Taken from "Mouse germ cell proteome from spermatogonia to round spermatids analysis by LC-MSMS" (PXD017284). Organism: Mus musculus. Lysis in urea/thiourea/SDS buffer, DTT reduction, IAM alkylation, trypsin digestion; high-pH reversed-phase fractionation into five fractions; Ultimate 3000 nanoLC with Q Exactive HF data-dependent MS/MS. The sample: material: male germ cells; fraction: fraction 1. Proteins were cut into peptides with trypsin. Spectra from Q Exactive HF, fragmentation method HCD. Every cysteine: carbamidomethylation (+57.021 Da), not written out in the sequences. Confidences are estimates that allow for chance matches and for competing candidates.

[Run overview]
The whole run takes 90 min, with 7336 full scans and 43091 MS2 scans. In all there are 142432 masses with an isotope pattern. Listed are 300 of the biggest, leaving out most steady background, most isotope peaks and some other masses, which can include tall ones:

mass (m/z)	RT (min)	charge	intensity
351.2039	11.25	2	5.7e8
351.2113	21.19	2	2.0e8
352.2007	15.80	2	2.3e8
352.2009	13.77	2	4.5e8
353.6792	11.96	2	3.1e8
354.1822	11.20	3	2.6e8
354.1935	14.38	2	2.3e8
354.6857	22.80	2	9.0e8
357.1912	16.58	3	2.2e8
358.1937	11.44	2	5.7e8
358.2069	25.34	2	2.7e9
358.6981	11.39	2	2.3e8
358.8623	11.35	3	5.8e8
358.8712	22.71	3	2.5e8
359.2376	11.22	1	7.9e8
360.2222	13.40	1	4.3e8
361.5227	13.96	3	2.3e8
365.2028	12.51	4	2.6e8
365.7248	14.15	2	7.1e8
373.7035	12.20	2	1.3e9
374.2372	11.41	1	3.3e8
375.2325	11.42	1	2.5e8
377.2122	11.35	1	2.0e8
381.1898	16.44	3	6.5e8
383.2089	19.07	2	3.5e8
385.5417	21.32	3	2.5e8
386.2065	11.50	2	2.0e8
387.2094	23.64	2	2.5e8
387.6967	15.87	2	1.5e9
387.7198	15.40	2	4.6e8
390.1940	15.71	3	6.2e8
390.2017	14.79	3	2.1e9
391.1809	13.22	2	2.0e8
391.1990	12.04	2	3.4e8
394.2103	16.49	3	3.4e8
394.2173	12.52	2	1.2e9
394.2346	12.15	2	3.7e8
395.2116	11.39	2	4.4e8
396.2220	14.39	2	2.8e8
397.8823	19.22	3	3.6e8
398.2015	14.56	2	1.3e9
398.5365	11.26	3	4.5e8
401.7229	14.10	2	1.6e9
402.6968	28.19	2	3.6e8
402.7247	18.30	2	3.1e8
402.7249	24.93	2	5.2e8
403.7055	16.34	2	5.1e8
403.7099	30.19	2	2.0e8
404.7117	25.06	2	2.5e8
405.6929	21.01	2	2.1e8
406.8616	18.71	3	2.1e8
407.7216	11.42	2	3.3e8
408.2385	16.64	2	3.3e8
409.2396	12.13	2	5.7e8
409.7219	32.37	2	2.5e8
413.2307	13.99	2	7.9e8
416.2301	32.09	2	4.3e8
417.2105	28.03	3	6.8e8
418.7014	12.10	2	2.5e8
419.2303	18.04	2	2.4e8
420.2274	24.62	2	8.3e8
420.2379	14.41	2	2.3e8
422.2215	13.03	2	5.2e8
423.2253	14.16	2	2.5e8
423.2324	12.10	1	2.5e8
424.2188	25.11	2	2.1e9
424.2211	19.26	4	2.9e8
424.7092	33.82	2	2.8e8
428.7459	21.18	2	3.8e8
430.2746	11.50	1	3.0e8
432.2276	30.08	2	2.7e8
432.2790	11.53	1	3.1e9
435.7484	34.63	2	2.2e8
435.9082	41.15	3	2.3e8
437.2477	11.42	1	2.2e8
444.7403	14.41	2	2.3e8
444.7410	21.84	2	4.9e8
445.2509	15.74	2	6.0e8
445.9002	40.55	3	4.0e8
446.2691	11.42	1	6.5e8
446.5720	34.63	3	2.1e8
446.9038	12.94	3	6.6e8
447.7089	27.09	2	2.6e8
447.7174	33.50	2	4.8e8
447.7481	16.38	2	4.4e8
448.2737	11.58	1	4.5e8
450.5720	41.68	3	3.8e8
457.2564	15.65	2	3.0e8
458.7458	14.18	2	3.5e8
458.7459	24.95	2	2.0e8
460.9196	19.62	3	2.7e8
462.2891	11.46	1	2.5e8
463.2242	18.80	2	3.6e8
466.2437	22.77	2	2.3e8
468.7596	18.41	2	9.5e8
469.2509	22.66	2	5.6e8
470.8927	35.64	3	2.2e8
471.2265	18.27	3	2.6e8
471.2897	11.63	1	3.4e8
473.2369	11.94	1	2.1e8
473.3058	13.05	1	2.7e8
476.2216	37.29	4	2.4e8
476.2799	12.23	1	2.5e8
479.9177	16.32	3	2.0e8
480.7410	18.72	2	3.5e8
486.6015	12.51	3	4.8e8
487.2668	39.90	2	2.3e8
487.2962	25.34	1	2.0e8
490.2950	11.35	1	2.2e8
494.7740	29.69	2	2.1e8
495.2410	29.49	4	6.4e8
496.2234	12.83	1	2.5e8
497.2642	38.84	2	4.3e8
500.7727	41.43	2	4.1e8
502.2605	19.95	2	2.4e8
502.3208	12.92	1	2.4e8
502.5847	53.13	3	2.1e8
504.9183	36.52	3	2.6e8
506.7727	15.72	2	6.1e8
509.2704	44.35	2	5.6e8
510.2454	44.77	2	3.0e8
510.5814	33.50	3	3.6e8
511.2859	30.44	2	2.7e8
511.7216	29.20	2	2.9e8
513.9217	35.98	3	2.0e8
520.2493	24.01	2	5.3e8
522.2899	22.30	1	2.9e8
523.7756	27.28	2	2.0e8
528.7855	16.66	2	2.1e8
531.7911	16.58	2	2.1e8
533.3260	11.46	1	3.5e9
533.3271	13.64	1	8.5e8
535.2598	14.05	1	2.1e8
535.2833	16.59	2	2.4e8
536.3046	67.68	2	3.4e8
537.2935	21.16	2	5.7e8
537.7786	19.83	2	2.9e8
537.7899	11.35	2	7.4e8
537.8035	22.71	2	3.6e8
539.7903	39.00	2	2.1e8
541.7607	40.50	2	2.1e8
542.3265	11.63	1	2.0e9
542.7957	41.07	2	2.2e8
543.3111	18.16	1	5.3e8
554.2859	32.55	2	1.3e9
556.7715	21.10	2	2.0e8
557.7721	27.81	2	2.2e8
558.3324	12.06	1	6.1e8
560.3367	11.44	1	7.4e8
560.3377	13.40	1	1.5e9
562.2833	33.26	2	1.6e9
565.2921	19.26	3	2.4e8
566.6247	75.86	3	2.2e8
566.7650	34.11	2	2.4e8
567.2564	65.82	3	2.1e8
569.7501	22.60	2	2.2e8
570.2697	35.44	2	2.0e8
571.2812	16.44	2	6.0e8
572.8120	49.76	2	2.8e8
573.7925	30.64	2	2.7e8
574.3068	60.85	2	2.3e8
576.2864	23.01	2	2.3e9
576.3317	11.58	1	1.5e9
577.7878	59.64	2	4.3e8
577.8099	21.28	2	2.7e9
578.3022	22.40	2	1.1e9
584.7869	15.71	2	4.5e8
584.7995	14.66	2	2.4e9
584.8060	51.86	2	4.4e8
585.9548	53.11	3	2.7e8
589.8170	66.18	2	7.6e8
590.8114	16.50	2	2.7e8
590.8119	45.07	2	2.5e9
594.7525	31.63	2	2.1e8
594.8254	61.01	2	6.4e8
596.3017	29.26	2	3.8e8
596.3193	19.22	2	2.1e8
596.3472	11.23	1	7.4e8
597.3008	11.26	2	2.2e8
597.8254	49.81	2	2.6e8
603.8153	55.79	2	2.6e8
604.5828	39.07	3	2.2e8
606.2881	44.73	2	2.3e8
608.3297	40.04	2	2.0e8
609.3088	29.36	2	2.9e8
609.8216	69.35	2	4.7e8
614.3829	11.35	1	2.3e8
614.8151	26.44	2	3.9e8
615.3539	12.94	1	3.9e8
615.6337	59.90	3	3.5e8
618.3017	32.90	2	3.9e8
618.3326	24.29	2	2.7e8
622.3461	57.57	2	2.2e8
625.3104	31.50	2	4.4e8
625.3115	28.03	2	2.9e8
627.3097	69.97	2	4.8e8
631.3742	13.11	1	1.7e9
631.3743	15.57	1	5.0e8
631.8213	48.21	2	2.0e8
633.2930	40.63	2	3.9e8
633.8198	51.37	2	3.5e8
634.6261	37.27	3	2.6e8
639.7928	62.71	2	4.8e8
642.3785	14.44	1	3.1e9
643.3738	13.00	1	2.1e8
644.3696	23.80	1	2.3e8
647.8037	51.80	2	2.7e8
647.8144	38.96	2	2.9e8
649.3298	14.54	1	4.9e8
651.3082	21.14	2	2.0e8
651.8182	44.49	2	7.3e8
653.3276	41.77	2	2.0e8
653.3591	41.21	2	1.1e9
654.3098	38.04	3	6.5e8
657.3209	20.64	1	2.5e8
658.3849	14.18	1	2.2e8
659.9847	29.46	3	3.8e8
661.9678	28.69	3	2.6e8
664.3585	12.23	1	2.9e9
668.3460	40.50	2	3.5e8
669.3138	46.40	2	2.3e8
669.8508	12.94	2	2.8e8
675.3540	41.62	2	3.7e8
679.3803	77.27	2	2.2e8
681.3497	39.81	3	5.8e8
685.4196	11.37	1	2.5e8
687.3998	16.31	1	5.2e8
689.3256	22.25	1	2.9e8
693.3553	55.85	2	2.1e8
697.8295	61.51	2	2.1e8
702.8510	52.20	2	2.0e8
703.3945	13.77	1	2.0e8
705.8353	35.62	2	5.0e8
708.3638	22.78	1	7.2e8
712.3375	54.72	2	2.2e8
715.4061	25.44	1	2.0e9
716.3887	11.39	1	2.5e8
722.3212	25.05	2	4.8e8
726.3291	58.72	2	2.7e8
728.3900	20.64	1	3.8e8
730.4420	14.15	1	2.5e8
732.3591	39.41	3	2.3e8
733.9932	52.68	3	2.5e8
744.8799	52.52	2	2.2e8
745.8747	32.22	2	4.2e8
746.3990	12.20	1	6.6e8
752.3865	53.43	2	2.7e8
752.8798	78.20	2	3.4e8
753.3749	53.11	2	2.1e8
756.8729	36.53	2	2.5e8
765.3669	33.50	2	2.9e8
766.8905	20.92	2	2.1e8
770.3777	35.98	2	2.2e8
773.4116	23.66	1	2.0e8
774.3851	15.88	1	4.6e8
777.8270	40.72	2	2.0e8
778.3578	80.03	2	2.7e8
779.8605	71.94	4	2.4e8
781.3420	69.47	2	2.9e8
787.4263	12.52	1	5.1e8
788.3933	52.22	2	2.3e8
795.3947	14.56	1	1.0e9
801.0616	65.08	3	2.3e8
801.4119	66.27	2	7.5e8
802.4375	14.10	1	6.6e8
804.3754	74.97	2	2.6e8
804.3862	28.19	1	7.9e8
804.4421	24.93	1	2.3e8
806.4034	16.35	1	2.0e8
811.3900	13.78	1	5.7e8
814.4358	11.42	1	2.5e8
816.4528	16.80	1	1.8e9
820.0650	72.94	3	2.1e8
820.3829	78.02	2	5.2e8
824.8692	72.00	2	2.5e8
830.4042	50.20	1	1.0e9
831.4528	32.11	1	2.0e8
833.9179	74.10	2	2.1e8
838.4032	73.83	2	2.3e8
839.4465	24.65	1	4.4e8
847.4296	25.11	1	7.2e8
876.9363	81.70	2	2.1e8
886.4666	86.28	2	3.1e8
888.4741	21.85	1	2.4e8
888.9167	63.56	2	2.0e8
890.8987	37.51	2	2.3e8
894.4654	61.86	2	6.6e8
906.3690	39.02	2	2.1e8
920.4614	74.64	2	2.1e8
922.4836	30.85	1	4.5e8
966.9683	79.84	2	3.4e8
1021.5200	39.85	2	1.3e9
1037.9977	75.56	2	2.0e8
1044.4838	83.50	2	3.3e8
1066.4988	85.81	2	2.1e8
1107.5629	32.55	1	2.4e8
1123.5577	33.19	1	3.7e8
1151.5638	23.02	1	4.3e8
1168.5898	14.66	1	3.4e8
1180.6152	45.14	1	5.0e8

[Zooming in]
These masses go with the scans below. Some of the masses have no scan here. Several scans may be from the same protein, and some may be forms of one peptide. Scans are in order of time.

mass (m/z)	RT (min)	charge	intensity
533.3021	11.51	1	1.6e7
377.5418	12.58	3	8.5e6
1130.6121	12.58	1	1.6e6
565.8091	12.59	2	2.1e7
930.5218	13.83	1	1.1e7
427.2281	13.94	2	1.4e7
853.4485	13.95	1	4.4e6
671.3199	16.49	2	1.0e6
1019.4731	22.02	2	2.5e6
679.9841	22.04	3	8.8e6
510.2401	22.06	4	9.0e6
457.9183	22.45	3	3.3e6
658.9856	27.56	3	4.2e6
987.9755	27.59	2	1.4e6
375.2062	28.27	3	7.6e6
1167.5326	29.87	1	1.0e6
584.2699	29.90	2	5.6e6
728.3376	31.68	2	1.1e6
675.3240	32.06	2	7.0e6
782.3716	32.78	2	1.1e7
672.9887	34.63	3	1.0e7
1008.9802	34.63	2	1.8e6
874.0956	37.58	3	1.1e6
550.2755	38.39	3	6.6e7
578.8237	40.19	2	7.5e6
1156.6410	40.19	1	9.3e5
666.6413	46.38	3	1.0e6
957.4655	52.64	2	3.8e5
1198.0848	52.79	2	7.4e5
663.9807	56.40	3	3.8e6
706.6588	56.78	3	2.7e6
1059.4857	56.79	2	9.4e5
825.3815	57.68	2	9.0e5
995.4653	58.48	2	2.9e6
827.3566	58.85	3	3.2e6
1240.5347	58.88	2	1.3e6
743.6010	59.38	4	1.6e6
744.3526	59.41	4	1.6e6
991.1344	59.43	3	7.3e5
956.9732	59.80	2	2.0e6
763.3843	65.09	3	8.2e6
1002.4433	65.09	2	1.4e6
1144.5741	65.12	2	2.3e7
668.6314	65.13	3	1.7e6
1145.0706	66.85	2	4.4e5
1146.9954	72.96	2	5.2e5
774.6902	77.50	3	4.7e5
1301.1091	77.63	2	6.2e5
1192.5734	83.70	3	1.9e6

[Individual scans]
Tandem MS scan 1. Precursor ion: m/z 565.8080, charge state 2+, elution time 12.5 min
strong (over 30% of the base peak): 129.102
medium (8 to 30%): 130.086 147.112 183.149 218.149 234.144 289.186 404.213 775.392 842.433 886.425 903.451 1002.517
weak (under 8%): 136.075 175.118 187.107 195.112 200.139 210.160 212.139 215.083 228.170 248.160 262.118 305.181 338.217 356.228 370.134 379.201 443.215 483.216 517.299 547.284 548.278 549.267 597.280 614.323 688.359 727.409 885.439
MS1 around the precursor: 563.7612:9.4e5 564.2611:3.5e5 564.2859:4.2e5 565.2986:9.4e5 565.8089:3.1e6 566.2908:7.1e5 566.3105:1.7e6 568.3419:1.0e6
Peptide: KVQSGNIN(+0.98)AAK (confidence 99%)
Fragment matches: [(129.102, "y1-H2O"), (130.086, "y1-NH3"), (147.112, "y1"), (200.139, "y2-H2O"), (210.160, "b2-H2O"), (218.149, "y2"), (228.170, "b2"), (289.186, "y3"), (338.217, "b3-H2O"), (356.228, "b3"), (404.213, "y4"), (517.299, "y5"), (614.323, "b6"), (688.359, "y7"), (727.409, "b7"), (775.392, "y8"), (842.433, "b8"), (885.439, "y9-H2O"), (886.425, "y9-NH3"), (903.451, "y9"), (1002.517, "y10")]

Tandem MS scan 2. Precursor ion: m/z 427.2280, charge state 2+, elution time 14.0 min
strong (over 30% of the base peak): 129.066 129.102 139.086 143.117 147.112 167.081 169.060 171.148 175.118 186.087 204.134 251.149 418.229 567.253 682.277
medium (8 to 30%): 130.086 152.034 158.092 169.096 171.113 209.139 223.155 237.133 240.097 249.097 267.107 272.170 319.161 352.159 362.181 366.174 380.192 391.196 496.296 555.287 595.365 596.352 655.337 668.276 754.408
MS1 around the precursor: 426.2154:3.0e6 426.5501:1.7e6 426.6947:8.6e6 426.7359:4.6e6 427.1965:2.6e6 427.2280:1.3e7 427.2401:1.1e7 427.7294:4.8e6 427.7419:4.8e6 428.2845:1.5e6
Peptide: GQLHVDGK (confidence 99%)
Fragment matches: [(129.102, "y1-H2O"), (130.086, "y1-NH3"), (147.112, "y1"), (158.092, "a2"), (169.060, "b2-NH3"), (186.087, "b2"), (204.134, "y2"), (319.161, "y3"), (352.159, "int HVD"), (418.229, "y4"), (555.287, "y5")]

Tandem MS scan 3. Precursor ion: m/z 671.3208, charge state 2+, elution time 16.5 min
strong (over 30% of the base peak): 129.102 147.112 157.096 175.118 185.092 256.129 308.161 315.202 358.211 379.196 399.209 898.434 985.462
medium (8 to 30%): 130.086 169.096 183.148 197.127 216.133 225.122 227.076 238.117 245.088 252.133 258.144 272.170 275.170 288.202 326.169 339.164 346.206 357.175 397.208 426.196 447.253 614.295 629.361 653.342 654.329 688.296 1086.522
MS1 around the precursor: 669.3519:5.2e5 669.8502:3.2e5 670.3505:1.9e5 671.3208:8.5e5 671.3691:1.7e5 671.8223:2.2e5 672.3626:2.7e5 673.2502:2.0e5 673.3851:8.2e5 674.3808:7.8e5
Peptide: SPATSPISSN(+0.98)SHR (confidence 98%)
Fragment matches: [(157.096, "a2"), (169.096, "int PA"), (175.118, "y1"), (185.092, "b2"), (238.117, "b3-H2O"), (256.129, "b3"), (339.164, "b4-H2O"), (357.175, "b4"), (399.209, "y3"), (426.196, "b5-H2O"), (688.296, "y6"), (898.434, "y8"), (985.462, "y9"), (1086.522, "y10")]

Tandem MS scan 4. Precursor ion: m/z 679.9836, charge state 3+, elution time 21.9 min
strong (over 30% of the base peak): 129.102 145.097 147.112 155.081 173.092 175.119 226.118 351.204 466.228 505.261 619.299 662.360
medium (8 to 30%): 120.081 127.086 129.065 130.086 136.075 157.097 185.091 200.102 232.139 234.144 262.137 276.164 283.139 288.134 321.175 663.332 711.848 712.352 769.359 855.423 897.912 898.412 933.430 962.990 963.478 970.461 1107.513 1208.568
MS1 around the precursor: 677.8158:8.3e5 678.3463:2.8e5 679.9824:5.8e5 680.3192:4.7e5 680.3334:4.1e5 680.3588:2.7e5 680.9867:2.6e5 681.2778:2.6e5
Peptide: ATAGAEDTLTHDHVNPSSSK (confidence 99%)
Fragment matches: [(129.065, "int AG"), (129.102, "y1-H2O"), (130.086, "y1-NH3"), (145.097, "a2"), (147.112, "y1"), (155.081, "b2-H2O"), (157.097, "int PS-CO"), (173.092, "b2"), (185.091, "int PS"), (200.102, "int AGA"), (226.118, "b3-H2O"), (234.144, "y2"), (283.139, "b4-H2O"), (321.175, "y3"), (505.261, "y5"), (619.299, "y6"), (711.848, "y13++"), (712.352, "y13++ M+1"), (769.359, "y14++"), (855.423, "y8"), (897.912, "y17++"), (898.412, "y17++ M+1"), (933.430, "y18++"), (970.461, "y9"), (1107.513, "y10"), (1208.568, "y11")]

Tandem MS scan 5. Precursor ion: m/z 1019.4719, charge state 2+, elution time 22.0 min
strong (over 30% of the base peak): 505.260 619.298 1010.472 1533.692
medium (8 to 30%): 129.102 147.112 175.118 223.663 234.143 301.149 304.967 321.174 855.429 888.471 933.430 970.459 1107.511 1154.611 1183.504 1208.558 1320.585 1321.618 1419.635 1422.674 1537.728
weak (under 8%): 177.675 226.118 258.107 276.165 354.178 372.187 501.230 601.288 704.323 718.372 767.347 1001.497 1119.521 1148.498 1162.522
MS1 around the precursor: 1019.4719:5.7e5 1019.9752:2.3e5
The same neutral mass as scan 4, in a different charge state and at about the same time. The peaks in common include scan 4's y3, y5, y6, y8, y9, y10, y11 and y18++.
Peptide: ATAGAEDTLTHDHVNPSSSK (confidence 99%)
Fragment matches: [(129.102, "y1-H2O"), (147.112, "y1"), (226.118, "b3-H2O"), (234.143, "y2"), (258.107, "int GAE"), (301.149, "b4"), (321.174, "y3"), (354.178, "b5-H2O"), (372.187, "b5"), (501.230, "b6"), (505.260, "y5"), (601.288, "y6-H2O"), (619.298, "y6"), (718.372, "y7"), (767.347, "b15++"), (855.429, "y8"), (933.430, "y18++"), (970.459, "y9"), (1010.472, "prec-H2O++"), (1107.511, "y10"), (1183.504, "b12"), (1208.558, "y11"), (1320.585, "b13"), (1419.635, "b14"), (1422.674, "y13"), (1533.692, "b15"), (1537.728, "y14")]

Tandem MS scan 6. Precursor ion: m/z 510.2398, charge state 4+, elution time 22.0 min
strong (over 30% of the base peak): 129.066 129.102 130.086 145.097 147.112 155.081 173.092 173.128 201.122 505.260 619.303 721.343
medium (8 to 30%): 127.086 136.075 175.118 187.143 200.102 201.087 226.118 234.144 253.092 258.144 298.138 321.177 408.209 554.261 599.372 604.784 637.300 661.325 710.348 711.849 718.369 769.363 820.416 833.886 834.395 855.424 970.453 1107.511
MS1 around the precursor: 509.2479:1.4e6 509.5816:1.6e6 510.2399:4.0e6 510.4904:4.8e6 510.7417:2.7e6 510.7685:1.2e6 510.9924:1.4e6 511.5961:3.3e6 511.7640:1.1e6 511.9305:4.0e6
Same neutral mass as scan 5, in a different charge state and at about the same time. Recurring here: that scan's y2, y3, y5, y6, y7, y8, y9 and y10.
Peptide: ATAGAEDTLTHDHVNPSSSK (confidence 99%)
Fragment matches: [(129.066, "int AG"), (129.102, "y1-H2O"), (130.086, "y1-NH3"), (145.097, "a2"), (147.112, "y1"), (155.081, "b2-H2O"), (173.092, "b2"), (200.102, "int AGA"), (201.087, "int AE"), (226.118, "b3-H2O"), (234.144, "y2"), (253.092, "int HD"), (321.177, "y3"), (408.209, "y4"), (505.260, "y5"), (554.261, "y10++"), (604.784, "y11++"), (619.303, "y6"), (661.325, "y12++"), (711.849, "y13++"), (718.369, "y7"), (769.363, "y14++"), (833.886, "y15++"), (834.395, "y15++ M+1"), (855.424, "y8"), (970.453, "y9"), (1107.511, "y10")]

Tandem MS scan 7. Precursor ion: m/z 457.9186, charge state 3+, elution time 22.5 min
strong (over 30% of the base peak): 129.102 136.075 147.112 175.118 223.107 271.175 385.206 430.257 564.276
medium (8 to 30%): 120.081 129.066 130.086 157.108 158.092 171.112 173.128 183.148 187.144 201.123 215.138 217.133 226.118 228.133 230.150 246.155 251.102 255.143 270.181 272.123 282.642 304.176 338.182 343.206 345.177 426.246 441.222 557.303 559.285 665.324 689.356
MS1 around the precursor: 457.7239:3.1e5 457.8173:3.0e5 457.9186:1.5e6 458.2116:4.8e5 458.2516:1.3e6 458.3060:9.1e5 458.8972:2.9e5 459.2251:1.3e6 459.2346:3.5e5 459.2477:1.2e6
Peptide: KVVPLEADGGTTGK (confidence 60%)
Fragment matches: [(129.102, "y1-H2O"), (130.086, "y1-NH3"), (147.112, "y1"), (564.276, "y12-NH3++")]

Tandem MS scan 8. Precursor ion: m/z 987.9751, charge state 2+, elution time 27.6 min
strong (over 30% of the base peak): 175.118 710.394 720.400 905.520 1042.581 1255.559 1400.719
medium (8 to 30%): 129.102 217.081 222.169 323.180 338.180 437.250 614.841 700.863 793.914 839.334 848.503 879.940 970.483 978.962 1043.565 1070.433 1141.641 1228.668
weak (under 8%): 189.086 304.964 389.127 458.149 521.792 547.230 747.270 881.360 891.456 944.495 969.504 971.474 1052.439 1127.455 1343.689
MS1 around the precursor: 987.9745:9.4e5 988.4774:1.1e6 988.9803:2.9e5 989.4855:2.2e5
Peptide: SEGDSVGDSVHGKPSVVYR (confidence 99%)
Fragment matches: [(175.118, "y1"), (189.086, "a2"), (217.081, "b2"), (323.180, "int HGK"), (338.180, "y2"), (389.127, "b4"), (437.250, "y3"), (458.149, "b5-H2O"), (521.792, "y9++"), (614.841, "y11++"), (700.863, "y13++"), (720.400, "y6"), (747.270, "b8"), (793.914, "y15++"), (848.503, "y7"), (879.940, "y17++"), (905.520, "y8"), (978.962, "prec-H2O++"), (1042.581, "y9"), (1070.433, "b11"), (1127.455, "b12"), (1141.641, "y10"), (1228.668, "y11"), (1255.559, "b13"), (1343.689, "y12"), (1400.719, "y13")]

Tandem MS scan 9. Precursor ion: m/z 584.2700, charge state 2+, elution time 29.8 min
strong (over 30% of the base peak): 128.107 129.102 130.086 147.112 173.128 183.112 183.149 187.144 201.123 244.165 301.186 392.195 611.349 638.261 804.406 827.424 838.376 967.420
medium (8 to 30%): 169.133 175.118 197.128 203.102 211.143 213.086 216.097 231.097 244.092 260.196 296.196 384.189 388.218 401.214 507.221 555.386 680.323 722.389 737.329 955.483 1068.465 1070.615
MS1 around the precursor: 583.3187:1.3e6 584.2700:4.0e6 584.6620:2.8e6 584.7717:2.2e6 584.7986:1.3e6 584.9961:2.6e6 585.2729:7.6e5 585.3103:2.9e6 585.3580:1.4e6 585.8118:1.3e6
Peptide: NEMIYESPGK (confidence 99%)
Fragment matches: [(129.102, "y1-H2O"), (130.086, "y1-NH3"), (147.112, "y1"), (216.097, "a2"), (244.092, "b2"), (301.186, "y3"), (388.218, "y4"), (680.323, "y6")]

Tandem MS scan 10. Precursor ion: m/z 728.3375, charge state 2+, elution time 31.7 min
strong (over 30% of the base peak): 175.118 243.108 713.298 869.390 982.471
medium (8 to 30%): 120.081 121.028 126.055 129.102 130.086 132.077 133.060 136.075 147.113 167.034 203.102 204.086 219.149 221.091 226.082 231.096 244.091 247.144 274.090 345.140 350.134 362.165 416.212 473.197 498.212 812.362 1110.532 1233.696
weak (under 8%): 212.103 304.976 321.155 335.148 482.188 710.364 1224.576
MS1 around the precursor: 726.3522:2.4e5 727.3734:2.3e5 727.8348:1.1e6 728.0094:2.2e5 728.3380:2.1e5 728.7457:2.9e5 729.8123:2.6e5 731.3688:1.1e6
Peptide: TENQIGVSQYCR picked at isotope +1 (confidence 99%)
Fragment matches: [(136.075, "immonium Y"), (175.118, "y1"), (203.102, "a2"), (226.082, "int EN-H2O"), (231.096, "b2"), (243.108, "int NQ"), (244.091, "int EN"), (335.148, "y2"), (345.140, "b3"), (473.197, "b4"), (498.212, "y3"), (713.298, "y5"), (812.362, "y6"), (869.390, "y7"), (982.471, "y8"), (1110.532, "y9"), (1224.576, "y10")]

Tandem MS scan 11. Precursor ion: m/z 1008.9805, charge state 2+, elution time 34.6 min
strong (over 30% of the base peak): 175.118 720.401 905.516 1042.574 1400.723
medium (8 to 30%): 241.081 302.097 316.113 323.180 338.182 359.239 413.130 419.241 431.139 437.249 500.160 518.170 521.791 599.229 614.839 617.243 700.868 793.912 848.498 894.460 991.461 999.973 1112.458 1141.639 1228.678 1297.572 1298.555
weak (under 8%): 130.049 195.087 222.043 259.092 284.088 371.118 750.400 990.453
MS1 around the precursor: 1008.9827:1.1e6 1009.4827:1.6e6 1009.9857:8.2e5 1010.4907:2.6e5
Compared with scan 8, this peptide measures about 42.01 Da heavier. Shared peaks include scan 8's y9, y9++, y10, y11, y11++, y13, y13++ and y15++. Moved by the same mass: scan 8's b2 to 259.092, b4 to 431.139, b13 to 1297.572.
Peptide: (+42.01)-SEGDSVGDSVHGKPSVVYR (confidence 99%)
Fragment matches: [(130.049, "b1"), (175.118, "y1"), (195.087, "int HG"), (241.081, "b2-H2O"), (259.092, "b2"), (284.088, "int EGD-H2O"), (302.097, "int EGD"), (316.113, "b3"), (323.180, "int HGK"), (338.182, "y2"), (413.130, "b4-H2O"), (419.241, "y3-H2O"), (431.139, "b4"), (437.249, "y3"), (500.160, "b5-H2O"), (518.170, "b5"), (521.791, "y9++"), (599.229, "b6-H2O"), (614.839, "y11++"), (617.243, "b6"), (700.868, "y13++"), (720.401, "y6"), (750.400, "y14++"), (793.912, "y15++"), (848.498, "y7"), (905.516, "y8"), (999.973, "prec-H2O++"), (1042.574, "y9"), (1141.639, "y10"), (1228.678, "y11"), (1297.572, "b13"), (1400.723, "y13")]

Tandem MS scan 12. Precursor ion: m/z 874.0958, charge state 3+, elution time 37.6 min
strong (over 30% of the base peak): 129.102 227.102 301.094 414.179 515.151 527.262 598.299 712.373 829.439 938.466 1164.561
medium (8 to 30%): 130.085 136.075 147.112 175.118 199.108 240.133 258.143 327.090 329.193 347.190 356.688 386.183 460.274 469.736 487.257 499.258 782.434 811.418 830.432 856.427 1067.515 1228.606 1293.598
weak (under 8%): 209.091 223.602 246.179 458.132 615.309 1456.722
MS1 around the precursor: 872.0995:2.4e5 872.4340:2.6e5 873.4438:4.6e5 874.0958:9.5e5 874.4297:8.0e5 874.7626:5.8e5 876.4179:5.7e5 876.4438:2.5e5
Peptide: KDVSQGTLPSSGAVEPEPEPQGTPGR (confidence 90%)
Fragment matches: [(175.118, "y1"), (199.108, "int TP"), (227.102, "b2-NH3"), (329.193, "y3"), (356.688, "y7++"), (469.736, "y9++"), (487.257, "y5"), (598.299, "y6-NH3"), (615.309, "b6"), (712.373, "y7"), (811.418, "b8-H2O"), (829.439, "b8"), (938.466, "y9"), (1067.515, "y10"), (1164.561, "y11"), (1228.606, "b13"), (1293.598, "y12"), (1456.722, "b15")]

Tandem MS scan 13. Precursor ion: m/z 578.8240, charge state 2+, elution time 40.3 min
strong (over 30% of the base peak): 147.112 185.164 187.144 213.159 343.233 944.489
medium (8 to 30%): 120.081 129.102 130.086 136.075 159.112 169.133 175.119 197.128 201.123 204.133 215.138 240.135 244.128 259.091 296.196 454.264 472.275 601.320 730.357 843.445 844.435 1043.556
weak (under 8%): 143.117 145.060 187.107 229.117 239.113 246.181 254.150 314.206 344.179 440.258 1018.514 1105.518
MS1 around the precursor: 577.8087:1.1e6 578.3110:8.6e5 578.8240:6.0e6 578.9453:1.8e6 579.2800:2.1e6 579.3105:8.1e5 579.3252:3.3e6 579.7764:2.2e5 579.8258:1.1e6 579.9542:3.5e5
Peptide: IVTLEEEPVK (confidence 99%)
Fragment matches: [(129.102, "y1-H2O"), (130.086, "y1-NH3"), (147.112, "y1"), (169.133, "int PV-CO"), (185.164, "a2"), (187.144, "int TL-CO"), (197.128, "int PV"), (201.123, "int VT"), (213.159, "b2"), (215.138, "int TL"), (246.181, "y2"), (259.091, "int EE"), (296.196, "b3-H2O"), (314.206, "b3"), (343.233, "y3"), (344.179, "int TLE"), (454.264, "y4-H2O"), (472.275, "y4"), (601.320, "y5"), (730.357, "y6"), (843.445, "y7"), (944.489, "y8"), (1043.556, "y9")]

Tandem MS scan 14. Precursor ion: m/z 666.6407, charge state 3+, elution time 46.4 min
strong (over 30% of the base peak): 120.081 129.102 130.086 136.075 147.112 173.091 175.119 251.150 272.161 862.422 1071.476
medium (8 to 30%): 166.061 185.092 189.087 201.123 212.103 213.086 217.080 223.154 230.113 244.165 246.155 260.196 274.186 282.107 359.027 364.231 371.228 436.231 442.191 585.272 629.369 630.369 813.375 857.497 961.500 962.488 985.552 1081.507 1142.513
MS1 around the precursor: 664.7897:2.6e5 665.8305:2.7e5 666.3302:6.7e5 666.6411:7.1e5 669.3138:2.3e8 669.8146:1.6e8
Peptide: DPSAAVSDLAGGAAHTESADR (confidence 90%)
Fragment matches: [(175.119, "y1"), (185.092, "a2"), (213.086, "b2"), (282.107, "b3-H2O"), (442.191, "b5"), (1071.476, "y11"), (1142.513, "y12")]

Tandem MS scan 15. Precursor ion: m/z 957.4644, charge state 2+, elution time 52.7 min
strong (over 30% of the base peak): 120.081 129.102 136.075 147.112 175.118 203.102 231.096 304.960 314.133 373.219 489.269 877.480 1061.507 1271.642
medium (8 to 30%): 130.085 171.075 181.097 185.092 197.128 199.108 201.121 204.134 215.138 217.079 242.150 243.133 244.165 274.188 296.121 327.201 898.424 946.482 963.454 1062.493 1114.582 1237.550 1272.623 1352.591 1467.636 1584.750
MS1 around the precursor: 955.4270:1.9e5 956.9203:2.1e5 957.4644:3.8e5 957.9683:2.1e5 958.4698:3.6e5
Peptide: TEVPTDPLN(+0.98)SLEQPTSGK (confidence 90%)
Fragment matches: [(129.102, "y1-H2O"), (130.085, "y1-NH3"), (147.112, "y1"), (203.102, "a2"), (204.134, "y2"), (231.096, "b2"), (296.121, "int PTD-H2O"), (314.133, "int PTD"), (489.269, "y5"), (898.424, "y17-NH3++"), (946.482, "y9"), (1061.507, "y10"), (1271.642, "y12")]

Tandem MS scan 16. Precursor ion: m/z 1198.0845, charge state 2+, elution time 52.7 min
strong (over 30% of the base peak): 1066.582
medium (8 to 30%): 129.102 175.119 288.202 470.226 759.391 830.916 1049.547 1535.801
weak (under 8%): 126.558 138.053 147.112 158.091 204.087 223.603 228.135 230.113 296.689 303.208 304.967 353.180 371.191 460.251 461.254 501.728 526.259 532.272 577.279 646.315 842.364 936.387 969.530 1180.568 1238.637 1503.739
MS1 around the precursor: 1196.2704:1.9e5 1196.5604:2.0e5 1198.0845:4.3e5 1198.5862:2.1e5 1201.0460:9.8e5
Peptide: QTSVQSNDPSLGDPPILNQEQK (confidence 90%)
Fragment matches: [(129.102, "y1-H2O"), (147.112, "y1"), (228.135, "int VQ"), (230.113, "b2"), (470.226, "int PSLGD"), (526.259, "b5-H2O"), (532.272, "y4"), (646.315, "y5"), (759.391, "y6"), (842.364, "b8-H2O"), (969.530, "y8"), (1049.547, "y9-NH3"), (1066.582, "y9"), (1238.637, "y11"), (1535.801, "y14")]

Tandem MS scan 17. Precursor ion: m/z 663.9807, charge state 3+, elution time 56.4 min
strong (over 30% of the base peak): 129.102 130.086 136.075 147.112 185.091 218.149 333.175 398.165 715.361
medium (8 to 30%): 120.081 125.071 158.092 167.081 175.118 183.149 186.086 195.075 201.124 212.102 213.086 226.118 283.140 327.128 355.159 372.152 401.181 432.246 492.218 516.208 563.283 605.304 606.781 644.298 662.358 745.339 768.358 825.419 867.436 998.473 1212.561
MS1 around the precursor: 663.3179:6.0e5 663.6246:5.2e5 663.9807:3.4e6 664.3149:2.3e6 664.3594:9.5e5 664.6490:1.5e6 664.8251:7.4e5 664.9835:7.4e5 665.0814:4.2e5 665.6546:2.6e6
Peptide: DPNAYPQEHLYVMVN(+0.98)AK (confidence 99%)
Fragment matches: [(129.102, "y1-H2O"), (130.086, "y1-NH3"), (136.075, "immonium Y"), (147.112, "y1"), (158.092, "int NA-CO"), (185.091, "a2"), (186.086, "int NA"), (195.075, "b2-H2O"), (201.124, "y2-NH3"), (212.102, "int PN"), (213.086, "b2"), (218.149, "y2"), (226.118, "int PQ"), (283.140, "int PNA"), (327.128, "b3"), (333.175, "y3"), (355.159, "int PQE"), (398.165, "b4"), (432.246, "y4"), (492.218, "int PQEH"), (563.283, "y5"), (605.304, "int PQEHL"), (662.358, "y6"), (715.361, "y12++"), (825.419, "y7")]

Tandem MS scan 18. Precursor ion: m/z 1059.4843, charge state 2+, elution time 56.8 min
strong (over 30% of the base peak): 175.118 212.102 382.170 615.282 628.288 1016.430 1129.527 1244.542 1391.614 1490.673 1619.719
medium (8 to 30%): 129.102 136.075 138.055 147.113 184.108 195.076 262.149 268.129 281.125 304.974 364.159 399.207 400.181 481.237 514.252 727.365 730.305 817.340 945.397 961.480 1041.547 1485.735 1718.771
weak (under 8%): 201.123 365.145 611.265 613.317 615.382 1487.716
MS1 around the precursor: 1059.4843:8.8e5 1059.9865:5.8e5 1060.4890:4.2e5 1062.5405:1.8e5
Peptide: NPSTVEVFDLAQSN(+0.98)SEHSR (confidence 99%)
Fragment matches: [(175.118, "y1"), (184.108, "a2"), (195.076, "b2-NH3"), (201.123, "int TV"), (212.102, "b2"), (262.149, "y2"), (281.125, "b3-H2O"), (382.170, "b4-H2O"), (399.207, "y3"), (400.181, "b4"), (481.237, "b5-H2O"), (611.265, "b6-NH3"), (613.317, "int PSTVEV"), (615.282, "y5"), (628.288, "b6"), (727.365, "b7"), (730.305, "y6"), (817.340, "y7"), (945.397, "y8"), (1016.430, "y9"), (1129.527, "y10"), (1244.542, "y11"), (1391.614, "y12"), (1490.673, "y13"), (1619.719, "y14"), (1718.771, "y15")]

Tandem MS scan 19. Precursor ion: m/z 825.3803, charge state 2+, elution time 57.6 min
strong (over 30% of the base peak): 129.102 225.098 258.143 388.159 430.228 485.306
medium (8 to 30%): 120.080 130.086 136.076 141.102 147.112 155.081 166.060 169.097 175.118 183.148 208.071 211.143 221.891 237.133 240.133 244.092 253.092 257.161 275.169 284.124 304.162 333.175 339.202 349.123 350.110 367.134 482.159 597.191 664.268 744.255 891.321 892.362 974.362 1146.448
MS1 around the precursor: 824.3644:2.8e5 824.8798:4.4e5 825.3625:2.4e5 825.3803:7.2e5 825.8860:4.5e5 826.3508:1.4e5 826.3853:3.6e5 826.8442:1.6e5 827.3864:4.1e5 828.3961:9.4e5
Peptide: DNHDDFFTATPLQK picked at isotope +1 (confidence 99%)
Fragment matches: [(120.080, "immonium F"), (129.102, "y1-H2O"), (130.086, "y1-NH3"), (147.112, "y1"), (257.161, "y2-H2O"), (258.143, "y2-NH3"), (275.169, "y2"), (339.202, "int PLQ"), (349.123, "b3-H2O"), (350.110, "b3-NH3"), (367.134, "b3"), (482.159, "b4"), (485.306, "y4"), (597.191, "b5"), (744.255, "b6"), (891.321, "b7"), (974.362, "b8-H2O"), (1146.448, "b10-H2O")]

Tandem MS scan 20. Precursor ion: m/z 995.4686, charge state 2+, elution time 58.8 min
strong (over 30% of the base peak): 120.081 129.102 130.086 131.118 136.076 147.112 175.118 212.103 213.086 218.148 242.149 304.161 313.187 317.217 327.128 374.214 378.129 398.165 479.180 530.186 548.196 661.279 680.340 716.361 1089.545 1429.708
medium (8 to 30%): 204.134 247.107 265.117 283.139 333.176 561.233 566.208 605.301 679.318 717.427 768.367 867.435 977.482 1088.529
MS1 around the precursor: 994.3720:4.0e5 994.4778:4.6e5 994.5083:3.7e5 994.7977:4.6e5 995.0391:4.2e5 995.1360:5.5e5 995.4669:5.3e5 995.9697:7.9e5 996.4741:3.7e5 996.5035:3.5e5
The same neutral mass as scan 17, in a different charge state, but 2 min later. The peaks in common include scan 17's b2, b3, b4, y1, y2 and y3.
Peptide: DPNAYPQEHLYVMVN(+0.98)AK (confidence 90%)
Fragment matches: [(129.102, "y1-H2O"), (130.086, "y1-NH3"), (136.076, "immonium Y"), (147.112, "y1"), (213.086, "b2"), (218.148, "y2"), (283.139, "int PNA"), (327.128, "b3"), (333.176, "y3"), (398.165, "b4"), (561.233, "b5"), (605.301, "int PQEHL"), (768.367, "int PQEHLY"), (1429.708, "y12")]

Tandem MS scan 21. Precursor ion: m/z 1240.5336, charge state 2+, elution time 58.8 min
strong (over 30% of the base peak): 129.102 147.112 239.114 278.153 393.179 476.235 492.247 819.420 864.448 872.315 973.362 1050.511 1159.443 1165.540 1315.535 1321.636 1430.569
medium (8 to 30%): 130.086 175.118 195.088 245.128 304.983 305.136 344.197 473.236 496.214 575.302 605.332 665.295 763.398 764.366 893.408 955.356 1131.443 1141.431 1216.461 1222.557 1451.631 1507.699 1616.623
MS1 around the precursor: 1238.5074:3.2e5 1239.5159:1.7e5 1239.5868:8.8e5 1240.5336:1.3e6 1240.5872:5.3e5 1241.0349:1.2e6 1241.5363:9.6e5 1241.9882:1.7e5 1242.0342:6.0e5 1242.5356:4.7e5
Peptide: HTQESCETWGVN(+0.98)GETGTLVDMK (confidence 99%)
Fragment matches: [(129.102, "y1-H2O"), (130.086, "y1-NH3"), (147.112, "y1"), (239.114, "b2"), (278.153, "y2"), (393.179, "y3"), (492.247, "y4"), (496.214, "b4"), (605.332, "y5"), (763.398, "y7"), (864.448, "y8"), (872.315, "b7"), (955.356, "b8-H2O"), (973.362, "b8"), (1050.511, "y10"), (1131.443, "a9"), (1141.431, "b9-H2O"), (1159.443, "b9"), (1165.540, "y11"), (1216.461, "b10"), (1315.535, "b11"), (1321.636, "y13"), (1430.569, "b12"), (1507.699, "y14"), (1616.623, "b14")]

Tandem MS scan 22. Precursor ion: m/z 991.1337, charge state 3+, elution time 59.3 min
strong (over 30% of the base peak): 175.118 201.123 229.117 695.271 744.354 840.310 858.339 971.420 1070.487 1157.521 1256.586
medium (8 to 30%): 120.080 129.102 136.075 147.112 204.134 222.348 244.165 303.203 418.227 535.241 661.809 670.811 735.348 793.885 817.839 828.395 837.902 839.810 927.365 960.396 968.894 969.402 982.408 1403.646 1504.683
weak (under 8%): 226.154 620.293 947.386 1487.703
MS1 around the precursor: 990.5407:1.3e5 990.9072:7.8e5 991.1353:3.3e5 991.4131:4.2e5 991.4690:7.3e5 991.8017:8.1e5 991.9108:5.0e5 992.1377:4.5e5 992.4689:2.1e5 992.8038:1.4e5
Peptide: VEPPKKEGTEEQDTFVSVIYCSGTDR (confidence 90%)
Fragment matches: [(120.080, "immonium F"), (136.075, "immonium Y"), (175.118, "y1"), (201.123, "a2"), (226.154, "int PK"), (229.117, "b2"), (535.241, "y5"), (620.293, "y11-NH3++"), (695.271, "y6"), (744.354, "y13-NH3++"), (840.310, "y7-H2O"), (858.339, "y7"), (971.420, "y8"), (1070.487, "y9"), (1157.521, "y10"), (1256.586, "y11"), (1403.646, "y12"), (1487.703, "y13-NH3"), (1504.683, "y13")]

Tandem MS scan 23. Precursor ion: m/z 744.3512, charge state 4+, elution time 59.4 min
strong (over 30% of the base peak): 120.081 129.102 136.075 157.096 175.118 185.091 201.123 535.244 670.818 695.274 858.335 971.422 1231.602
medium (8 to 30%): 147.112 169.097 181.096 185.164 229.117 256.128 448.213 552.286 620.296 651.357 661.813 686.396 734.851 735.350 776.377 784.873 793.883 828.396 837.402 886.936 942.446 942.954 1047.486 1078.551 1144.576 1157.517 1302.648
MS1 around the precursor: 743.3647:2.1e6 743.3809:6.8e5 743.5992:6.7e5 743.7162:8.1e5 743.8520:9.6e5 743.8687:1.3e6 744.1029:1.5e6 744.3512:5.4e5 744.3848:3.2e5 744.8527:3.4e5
Peptide: VEPPKKEGTEEQDTFVSVIYCSGTDR picked at isotope +3 (confidence 85%) / VEPPKKEGTEEQ(+0.98)DTFVSVIYCSGTDR picked at isotope +2 (confidence 5%)
The 1 Da shift has two readings: isotope or deamidation.
Fragment matches for the first candidate: [(120.081, "immonium F"), (136.075, "immonium Y"), (175.118, "y1"), (201.123, "a2"), (229.117, "b2"), (448.213, "y4"), (535.244, "y5"), (695.274, "y6"), (784.873, "b14++"), (858.335, "y7"), (942.446, "b17-H2O++"), (942.954, "b17-H2O++ M+1"), (971.422, "y8"), (1157.517, "y10")]

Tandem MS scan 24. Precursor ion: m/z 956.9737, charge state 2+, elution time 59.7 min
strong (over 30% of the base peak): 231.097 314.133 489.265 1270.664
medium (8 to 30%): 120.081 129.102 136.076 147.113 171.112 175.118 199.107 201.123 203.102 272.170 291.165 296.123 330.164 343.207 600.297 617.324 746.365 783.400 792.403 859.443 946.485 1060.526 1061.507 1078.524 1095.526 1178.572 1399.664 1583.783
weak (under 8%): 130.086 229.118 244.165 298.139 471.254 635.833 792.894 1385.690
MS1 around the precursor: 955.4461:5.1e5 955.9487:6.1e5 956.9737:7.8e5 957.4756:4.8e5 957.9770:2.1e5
Compared with scan 15, the neutral mass is about 0.98 Da lighter. The peaks in common include that scan's b2, y1, y5 and y9. Moved by the same mass: scan 15's y10 to 1060.526, y12 to 1270.664.
Peptide: TEVPTDPLNSLEQPTSGK (confidence 99%)
Fragment matches: [(129.102, "y1-H2O"), (130.086, "y1-NH3"), (147.113, "y1"), (171.112, "int PT-CO"), (199.107, "int PT"), (201.123, "int SL"), (203.102, "a2"), (229.118, "int EV"), (231.097, "b2"), (291.165, "y3"), (296.123, "int PTD-H2O"), (314.133, "int PTD"), (330.164, "b3"), (471.254, "y5-H2O"), (489.265, "y5"), (600.297, "y6-NH3"), (617.324, "y6"), (635.833, "y12++"), (746.365, "y7"), (792.403, "y15++"), (859.443, "y8"), (946.485, "y9"), (1060.526, "y10"), (1270.664, "y12"), (1385.690, "y13"), (1583.783, "y15")]

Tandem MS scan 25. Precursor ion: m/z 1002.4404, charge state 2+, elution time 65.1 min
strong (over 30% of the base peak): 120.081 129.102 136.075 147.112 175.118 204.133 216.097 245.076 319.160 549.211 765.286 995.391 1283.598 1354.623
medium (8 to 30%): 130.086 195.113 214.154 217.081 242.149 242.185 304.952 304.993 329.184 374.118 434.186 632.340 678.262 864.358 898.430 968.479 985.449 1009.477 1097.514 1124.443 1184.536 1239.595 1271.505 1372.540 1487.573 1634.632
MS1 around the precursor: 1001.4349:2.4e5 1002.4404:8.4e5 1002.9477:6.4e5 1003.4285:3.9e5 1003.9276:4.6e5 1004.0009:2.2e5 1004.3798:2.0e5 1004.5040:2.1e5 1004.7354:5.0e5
Peptide: KLQFDTFEMVSEDDDGK (confidence 99%)
Fragment matches: [(120.081, "immonium F"), (129.102, "y1-H2O"), (130.086, "y1-NH3"), (147.112, "y1"), (204.133, "y2"), (214.154, "int LQ-CO"), (217.081, "int DT"), (242.149, "int LQ"), (242.185, "b2"), (245.076, "int ED"), (319.160, "y3"), (434.186, "y4"), (549.211, "y5"), (632.340, "b5"), (678.262, "y6"), (765.286, "y7"), (864.358, "y8"), (995.391, "y9"), (1124.443, "y10"), (1239.595, "b10"), (1271.505, "y11"), (1372.540, "y12"), (1487.573, "y13"), (1634.632, "y14")]

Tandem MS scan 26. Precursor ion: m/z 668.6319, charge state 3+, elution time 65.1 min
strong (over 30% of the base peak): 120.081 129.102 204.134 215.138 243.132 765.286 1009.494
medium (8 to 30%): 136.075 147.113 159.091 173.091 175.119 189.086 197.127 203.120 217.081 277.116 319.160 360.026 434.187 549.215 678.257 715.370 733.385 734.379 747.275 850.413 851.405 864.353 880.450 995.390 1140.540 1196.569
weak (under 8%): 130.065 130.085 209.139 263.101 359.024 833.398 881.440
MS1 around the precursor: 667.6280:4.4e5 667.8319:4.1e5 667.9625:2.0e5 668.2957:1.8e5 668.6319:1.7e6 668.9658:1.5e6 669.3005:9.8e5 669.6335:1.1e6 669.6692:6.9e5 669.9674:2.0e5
The same neutral mass as scan 25, at another charge and at about the same time. Shared peaks include scan 25's y2, y3, y4, y5, y6, y7, y8 and y9.
Peptide: KLQFDTFEMVSEDDDGK (confidence 99%)
Fragment matches: [(120.081, "immonium F"), (129.102, "y1-H2O"), (130.085, "y1-NH3"), (147.113, "y1"), (189.086, "int DT-CO"), (204.134, "y2"), (217.081, "int DT"), (263.101, "int FD"), (277.116, "int FE"), (319.160, "y3"), (434.187, "y4"), (549.215, "y5"), (678.257, "y6"), (715.370, "b6-H2O"), (733.385, "b6"), (747.275, "y7-H2O"), (765.286, "y7"), (864.353, "y8"), (880.450, "b7"), (995.390, "y9"), (1009.494, "b8"), (1140.540, "b9")]

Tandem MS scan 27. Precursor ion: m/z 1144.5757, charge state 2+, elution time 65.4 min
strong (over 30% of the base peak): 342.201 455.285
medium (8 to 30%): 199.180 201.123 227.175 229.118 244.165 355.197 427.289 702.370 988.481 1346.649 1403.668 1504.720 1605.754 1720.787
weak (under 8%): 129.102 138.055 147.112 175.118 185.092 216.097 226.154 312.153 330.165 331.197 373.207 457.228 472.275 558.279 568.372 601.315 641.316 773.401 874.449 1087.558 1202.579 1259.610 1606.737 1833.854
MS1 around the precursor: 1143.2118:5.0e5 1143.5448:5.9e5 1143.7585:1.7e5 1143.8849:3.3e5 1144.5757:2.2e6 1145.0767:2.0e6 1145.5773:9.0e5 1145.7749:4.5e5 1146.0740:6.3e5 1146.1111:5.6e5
Peptide: IIDIIDTTGSGDVNTATEVEPK (confidence 99%)
Fragment matches: [(129.102, "y1-H2O"), (147.112, "y1"), (199.180, "a2"), (201.123, "int ID-CO"), (216.097, "int NT"), (226.154, "y2-H2O"), (227.175, "b2"), (229.118, "int ID"), (244.165, "y2"), (312.153, "int IDT-H2O"), (330.165, "int IDT"), (342.201, "b3"), (355.197, "y3-H2O"), (373.207, "y3"), (427.289, "a4"), (455.285, "b4"), (457.228, "int DIID"), (472.275, "y4"), (568.372, "b5"), (601.315, "y5"), (702.370, "y6"), (773.401, "y7"), (874.449, "y8"), (988.481, "y9"), (1087.558, "y10"), (1202.579, "y11"), (1259.610, "y12"), (1346.649, "y13"), (1403.668, "y14"), (1504.720, "y15"), (1605.754, "y16"), (1720.787, "y17"), (1833.854, "y18")]

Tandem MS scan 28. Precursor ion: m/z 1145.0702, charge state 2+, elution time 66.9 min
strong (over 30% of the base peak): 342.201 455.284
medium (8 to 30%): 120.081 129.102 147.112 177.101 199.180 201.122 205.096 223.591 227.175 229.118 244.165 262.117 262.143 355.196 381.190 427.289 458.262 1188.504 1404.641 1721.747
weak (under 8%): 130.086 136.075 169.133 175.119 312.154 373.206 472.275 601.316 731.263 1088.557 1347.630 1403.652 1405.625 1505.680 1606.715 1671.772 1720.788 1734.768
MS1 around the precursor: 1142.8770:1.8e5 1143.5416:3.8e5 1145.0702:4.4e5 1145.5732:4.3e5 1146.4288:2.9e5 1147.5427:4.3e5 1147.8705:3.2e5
Relative to scan 27, the neutral mass is about 0.99 Da heavier. The peaks in common include scan 27's b2, b3, b4, y1, y2, y3, y4 and y5. Moved by the same mass: that scan's y10 to 1088.557, y13 to 1347.630, y14 to 1404.641, y15 to 1505.680, y17 to 1721.747.
Peptide: IIDIIDTTGSGDVN(+0.98)TATEVEPK (confidence 85%)
Fragment matches: [(129.102, "y1-H2O"), (130.086, "y1-NH3"), (147.112, "y1"), (199.180, "a2"), (201.122, "int ID-CO"), (227.175, "b2"), (229.118, "int ID"), (244.165, "y2"), (342.201, "b3"), (355.196, "y3-H2O"), (373.206, "y3"), (427.289, "a4"), (455.284, "b4"), (472.275, "y4"), (601.316, "y5"), (1088.557, "y10"), (1347.630, "y13"), (1404.641, "y14"), (1505.680, "y15"), (1671.772, "b17-NH3"), (1721.747, "y17")]

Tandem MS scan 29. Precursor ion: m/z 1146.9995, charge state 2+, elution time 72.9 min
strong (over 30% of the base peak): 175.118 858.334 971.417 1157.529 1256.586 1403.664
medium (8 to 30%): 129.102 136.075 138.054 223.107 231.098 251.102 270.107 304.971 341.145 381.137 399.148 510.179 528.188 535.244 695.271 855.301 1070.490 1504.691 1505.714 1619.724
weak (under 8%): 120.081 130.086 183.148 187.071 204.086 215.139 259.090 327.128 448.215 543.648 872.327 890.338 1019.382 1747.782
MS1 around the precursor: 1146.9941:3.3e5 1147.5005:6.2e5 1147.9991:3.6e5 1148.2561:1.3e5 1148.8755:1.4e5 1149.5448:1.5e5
Against scan 22, this peptide measures about 678.39 Da lighter. Shared peaks include that scan's y6, y7, y8, y9, y10, y11, y12 and y13.
Peptide: EGTEEQDTFVSVIYCSGTDR (confidence 99%)
Fragment matches: [(120.081, "immonium F"), (136.075, "immonium Y"), (175.118, "y1"), (187.071, "b2"), (231.098, "int TE"), (259.090, "int EE"), (270.107, "b3-H2O"), (399.148, "b4-H2O"), (448.215, "y4"), (528.188, "b5-H2O"), (535.244, "y5"), (695.271, "y6"), (858.334, "y7"), (872.327, "b8-H2O"), (890.338, "b8"), (971.417, "y8"), (1019.382, "b9-H2O"), (1070.490, "y9"), (1157.529, "y10"), (1256.586, "y11"), (1403.664, "y12"), (1504.691, "y13"), (1619.724, "y14"), (1747.782, "y15")]

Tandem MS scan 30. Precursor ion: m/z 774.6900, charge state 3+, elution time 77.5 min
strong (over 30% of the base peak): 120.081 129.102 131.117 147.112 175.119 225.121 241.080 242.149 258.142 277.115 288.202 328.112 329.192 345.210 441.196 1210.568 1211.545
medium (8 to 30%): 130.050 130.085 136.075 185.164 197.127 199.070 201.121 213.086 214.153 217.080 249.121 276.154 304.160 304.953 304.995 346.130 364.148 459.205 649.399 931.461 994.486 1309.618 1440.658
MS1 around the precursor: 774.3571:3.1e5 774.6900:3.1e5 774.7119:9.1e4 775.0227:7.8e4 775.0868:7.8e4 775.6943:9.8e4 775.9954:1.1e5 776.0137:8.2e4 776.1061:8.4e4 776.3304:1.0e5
Peptide: LQFDTFEMVSEDDDGKLGFK picked at isotope +1 (confidence 90%)
Fragment matches: [(120.081, "immonium F"), (129.102, "y1-H2O"), (130.085, "y1-NH3"), (147.112, "y1"), (214.153, "a2"), (225.121, "b2-NH3"), (242.149, "b2"), (364.148, "int FDT"), (649.399, "y6"), (994.486, "y9"), (1309.618, "y12"), (1440.658, "y13")]

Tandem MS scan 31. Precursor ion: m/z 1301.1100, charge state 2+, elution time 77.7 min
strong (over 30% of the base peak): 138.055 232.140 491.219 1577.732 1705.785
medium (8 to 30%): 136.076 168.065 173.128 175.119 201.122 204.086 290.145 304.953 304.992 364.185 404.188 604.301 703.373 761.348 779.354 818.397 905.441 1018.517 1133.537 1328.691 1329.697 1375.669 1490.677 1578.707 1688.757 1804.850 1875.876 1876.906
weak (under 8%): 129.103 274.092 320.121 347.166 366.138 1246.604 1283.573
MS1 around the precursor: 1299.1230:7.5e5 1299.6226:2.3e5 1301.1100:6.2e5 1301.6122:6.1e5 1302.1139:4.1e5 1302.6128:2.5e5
Peptide: TVYSSSTAVQSDEIDLSDVLSGN(+0.98)GR (confidence 99%)
Fragment matches: [(136.076, "immonium Y"), (173.128, "a2"), (175.119, "y1"), (201.122, "b2"), (232.140, "y2"), (347.166, "y3"), (364.185, "b3"), (404.188, "y4"), (491.219, "y5"), (604.301, "y6"), (703.373, "y7"), (779.354, "b8-H2O"), (818.397, "y8"), (905.441, "y9"), (1018.517, "y10"), (1133.537, "y11"), (1246.604, "y12"), (1375.669, "y13"), (1490.677, "y14"), (1577.732, "y15"), (1688.757, "y16-NH3"), (1705.785, "y16"), (1804.850, "y17"), (1875.876, "y18")]

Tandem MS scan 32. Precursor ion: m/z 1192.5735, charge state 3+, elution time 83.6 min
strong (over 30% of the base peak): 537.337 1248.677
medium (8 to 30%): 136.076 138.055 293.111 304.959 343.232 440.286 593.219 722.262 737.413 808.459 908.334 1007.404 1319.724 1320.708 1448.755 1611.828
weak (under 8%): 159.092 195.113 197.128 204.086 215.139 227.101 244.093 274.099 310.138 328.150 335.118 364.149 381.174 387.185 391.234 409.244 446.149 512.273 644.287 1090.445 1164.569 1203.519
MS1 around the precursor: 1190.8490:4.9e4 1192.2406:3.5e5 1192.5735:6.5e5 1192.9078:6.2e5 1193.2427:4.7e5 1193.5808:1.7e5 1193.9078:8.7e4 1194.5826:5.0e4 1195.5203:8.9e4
Peptide: DSDQFEWVTIEQSGELVYEAPETIAAEPPPVK picked at isotope +1 (confidence 90%)
Fragment matches: [(136.076, "immonium Y"), (159.092, "immonium W"), (195.113, "int PP"), (197.128, "int PV"), (215.139, "int TI"), (227.101, "int PE"), (244.093, "int DQ"), (293.111, "int YE"), (310.138, "int PET-H2O"), (328.150, "int PET"), (343.232, "y3"), (364.149, "int YEA"), (387.185, "int SGEL"), (391.234, "int PPPV"), (440.286, "y4"), (446.149, "b4"), (512.273, "int PETIA"), (537.337, "y5"), (593.219, "b5"), (722.262, "b6"), (737.413, "y7"), (808.459, "y8"), (908.334, "b7"), (1007.404, "b8"), (1090.445, "b9-H2O"), (1203.519, "b10-H2O"), (1248.677, "y12"), (1319.724, "y13"), (1448.755, "y14"), (1611.828, "y15")]

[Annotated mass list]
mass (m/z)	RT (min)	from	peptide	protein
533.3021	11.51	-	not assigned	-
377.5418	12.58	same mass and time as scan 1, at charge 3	KVQSGNIN(+0.98)AAK	Cct3
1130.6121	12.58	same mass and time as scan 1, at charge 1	KVQSGNIN(+0.98)AAK	Cct3
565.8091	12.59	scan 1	KVQSGNIN(+0.98)AAK	Cct3
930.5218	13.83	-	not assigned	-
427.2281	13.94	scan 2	GQLHVDGK	Pfas
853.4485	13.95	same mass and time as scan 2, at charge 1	GQLHVDGK	Pfas
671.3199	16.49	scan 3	SPATSPISSN(+0.98)SHR	Birc6
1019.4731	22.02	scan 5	ATAGAEDTLTHDHVNPSSSK	Birc6
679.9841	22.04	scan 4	ATAGAEDTLTHDHVNPSSSK	Birc6
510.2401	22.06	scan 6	ATAGAEDTLTHDHVNPSSSK	Birc6
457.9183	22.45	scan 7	KVVPLEADGGTTGK (uncertain)	Ahctf1, if the peptide is right
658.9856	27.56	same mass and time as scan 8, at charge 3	SEGDSVGDSVHGKPSVVYR	Rer1
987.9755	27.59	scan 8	SEGDSVGDSVHGKPSVVYR	Rer1
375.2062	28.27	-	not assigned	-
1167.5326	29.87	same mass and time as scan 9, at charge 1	NEMIYESPGK	Mis18bp1
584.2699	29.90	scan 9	NEMIYESPGK	Mis18bp1
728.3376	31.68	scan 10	TENQIGVSQYCR picked at isotope +1	Mis18bp1
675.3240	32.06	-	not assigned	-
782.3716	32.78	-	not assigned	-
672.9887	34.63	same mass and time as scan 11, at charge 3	(+42.01)-SEGDSVGDSVHGKPSVVYR	Rer1
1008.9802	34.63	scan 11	(+42.01)-SEGDSVGDSVHGKPSVVYR	Rer1
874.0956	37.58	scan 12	KDVSQGTLPSSGAVEPEPEPQGTPGR	Ahctf1
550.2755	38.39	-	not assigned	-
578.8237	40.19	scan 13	IVTLEEEPVK	Birc6
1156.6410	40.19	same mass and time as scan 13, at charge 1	IVTLEEEPVK	Birc6
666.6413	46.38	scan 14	DPSAAVSDLAGGAAHTESADR	Ahctf1
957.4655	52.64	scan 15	TEVPTDPLN(+0.98)SLEQPTSGK	Mis18bp1
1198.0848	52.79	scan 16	QTSVQSNDPSLGDPPILNQEQK	Mis18bp1
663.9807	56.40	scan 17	DPNAYPQEHLYVMVN(+0.98)AK	Icln
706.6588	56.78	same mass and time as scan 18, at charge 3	NPSTVEVFDLAQSN(+0.98)SEHSR	Pfas
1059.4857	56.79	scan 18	NPSTVEVFDLAQSN(+0.98)SEHSR	Pfas
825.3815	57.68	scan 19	DNHDDFFTATPLQK picked at isotope +1	Mis18bp1
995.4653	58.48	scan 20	DPNAYPQEHLYVMVN(+0.98)AK	Icln
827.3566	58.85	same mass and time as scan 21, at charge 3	HTQESCETWGVN(+0.98)GETGTLVDMK	Cct3
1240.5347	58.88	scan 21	HTQESCETWGVN(+0.98)GETGTLVDMK	Cct3
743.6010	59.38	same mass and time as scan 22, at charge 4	VEPPKKEGTEEQDTFVSVIYCSGTDR	Birc6
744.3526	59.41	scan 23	VEPPKKEGTEEQDTFVSVIYCSGTDR picked at isotope +3	Birc6
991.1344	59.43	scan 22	VEPPKKEGTEEQDTFVSVIYCSGTDR	Birc6
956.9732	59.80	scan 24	TEVPTDPLNSLEQPTSGK	Mis18bp1
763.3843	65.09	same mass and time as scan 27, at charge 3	IIDIIDTTGSGDVNTATEVEPK	Tpp2
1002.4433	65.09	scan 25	KLQFDTFEMVSEDDDGK	Birc6
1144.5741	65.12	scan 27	IIDIIDTTGSGDVNTATEVEPK	Tpp2
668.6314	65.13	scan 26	KLQFDTFEMVSEDDDGK	Birc6
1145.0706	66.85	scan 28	IIDIIDTTGSGDVN(+0.98)TATEVEPK	Tpp2
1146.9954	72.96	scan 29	EGTEEQDTFVSVIYCSGTDR	Birc6
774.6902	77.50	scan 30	LQFDTFEMVSEDDDGKLGFK picked at isotope +1	Birc6
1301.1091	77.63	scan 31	TVYSSSTAVQSDEIDLSDVLSGN(+0.98)GR	Birc6
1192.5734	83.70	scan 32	DSDQFEWVTIEQSGELVYEAPETIAAEPPPVK picked at isotope +1	Birc6

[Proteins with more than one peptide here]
- Scans 1 and 21: 2 peptides of T-complex protein 1 subunit gamma (Cct3, P80318). These scans cover residues 21-31 and 470-491 of its 545 residues.
- Scans 2 and 18: 2 peptides of Phosphoribosylformylglycinamidine synthase (Pfas, Q5SUR0). These scans cover residues 213-231 and 237-244 of its 1337 residues.
- Scans 3, 4, 5, 6, 13, 22, 23, 25, 26, 29, 30, 31 and 32: 9 peptides of Dual E2 ubiquitin-conjugating enzyme/E3 ubiquitin-protein ligase BIRC6 (Birc6, O88738). These scans cover residues 580-592, 840-849, 930-955, 1524-1548, 4137-4168, 4559-4579 and 4855-4874 of its 4882 residues.
- Scans 9, 10, 15, 16, 19 and 24: 5 peptides of Mis18-binding protein 1 (Mis18bp1, Q80WQ8). These scans cover residues 103-112, 167-188, 482-499, 621-632 and 848-861 of its 998 residues.
- Scans 12 and 14: 2 peptides of Protein ELYS (Ahctf1, Q8CJF7). These scans cover residues 1802-1827 and 2036-2056 of its 2243 residues. Scan 7 may belong here too.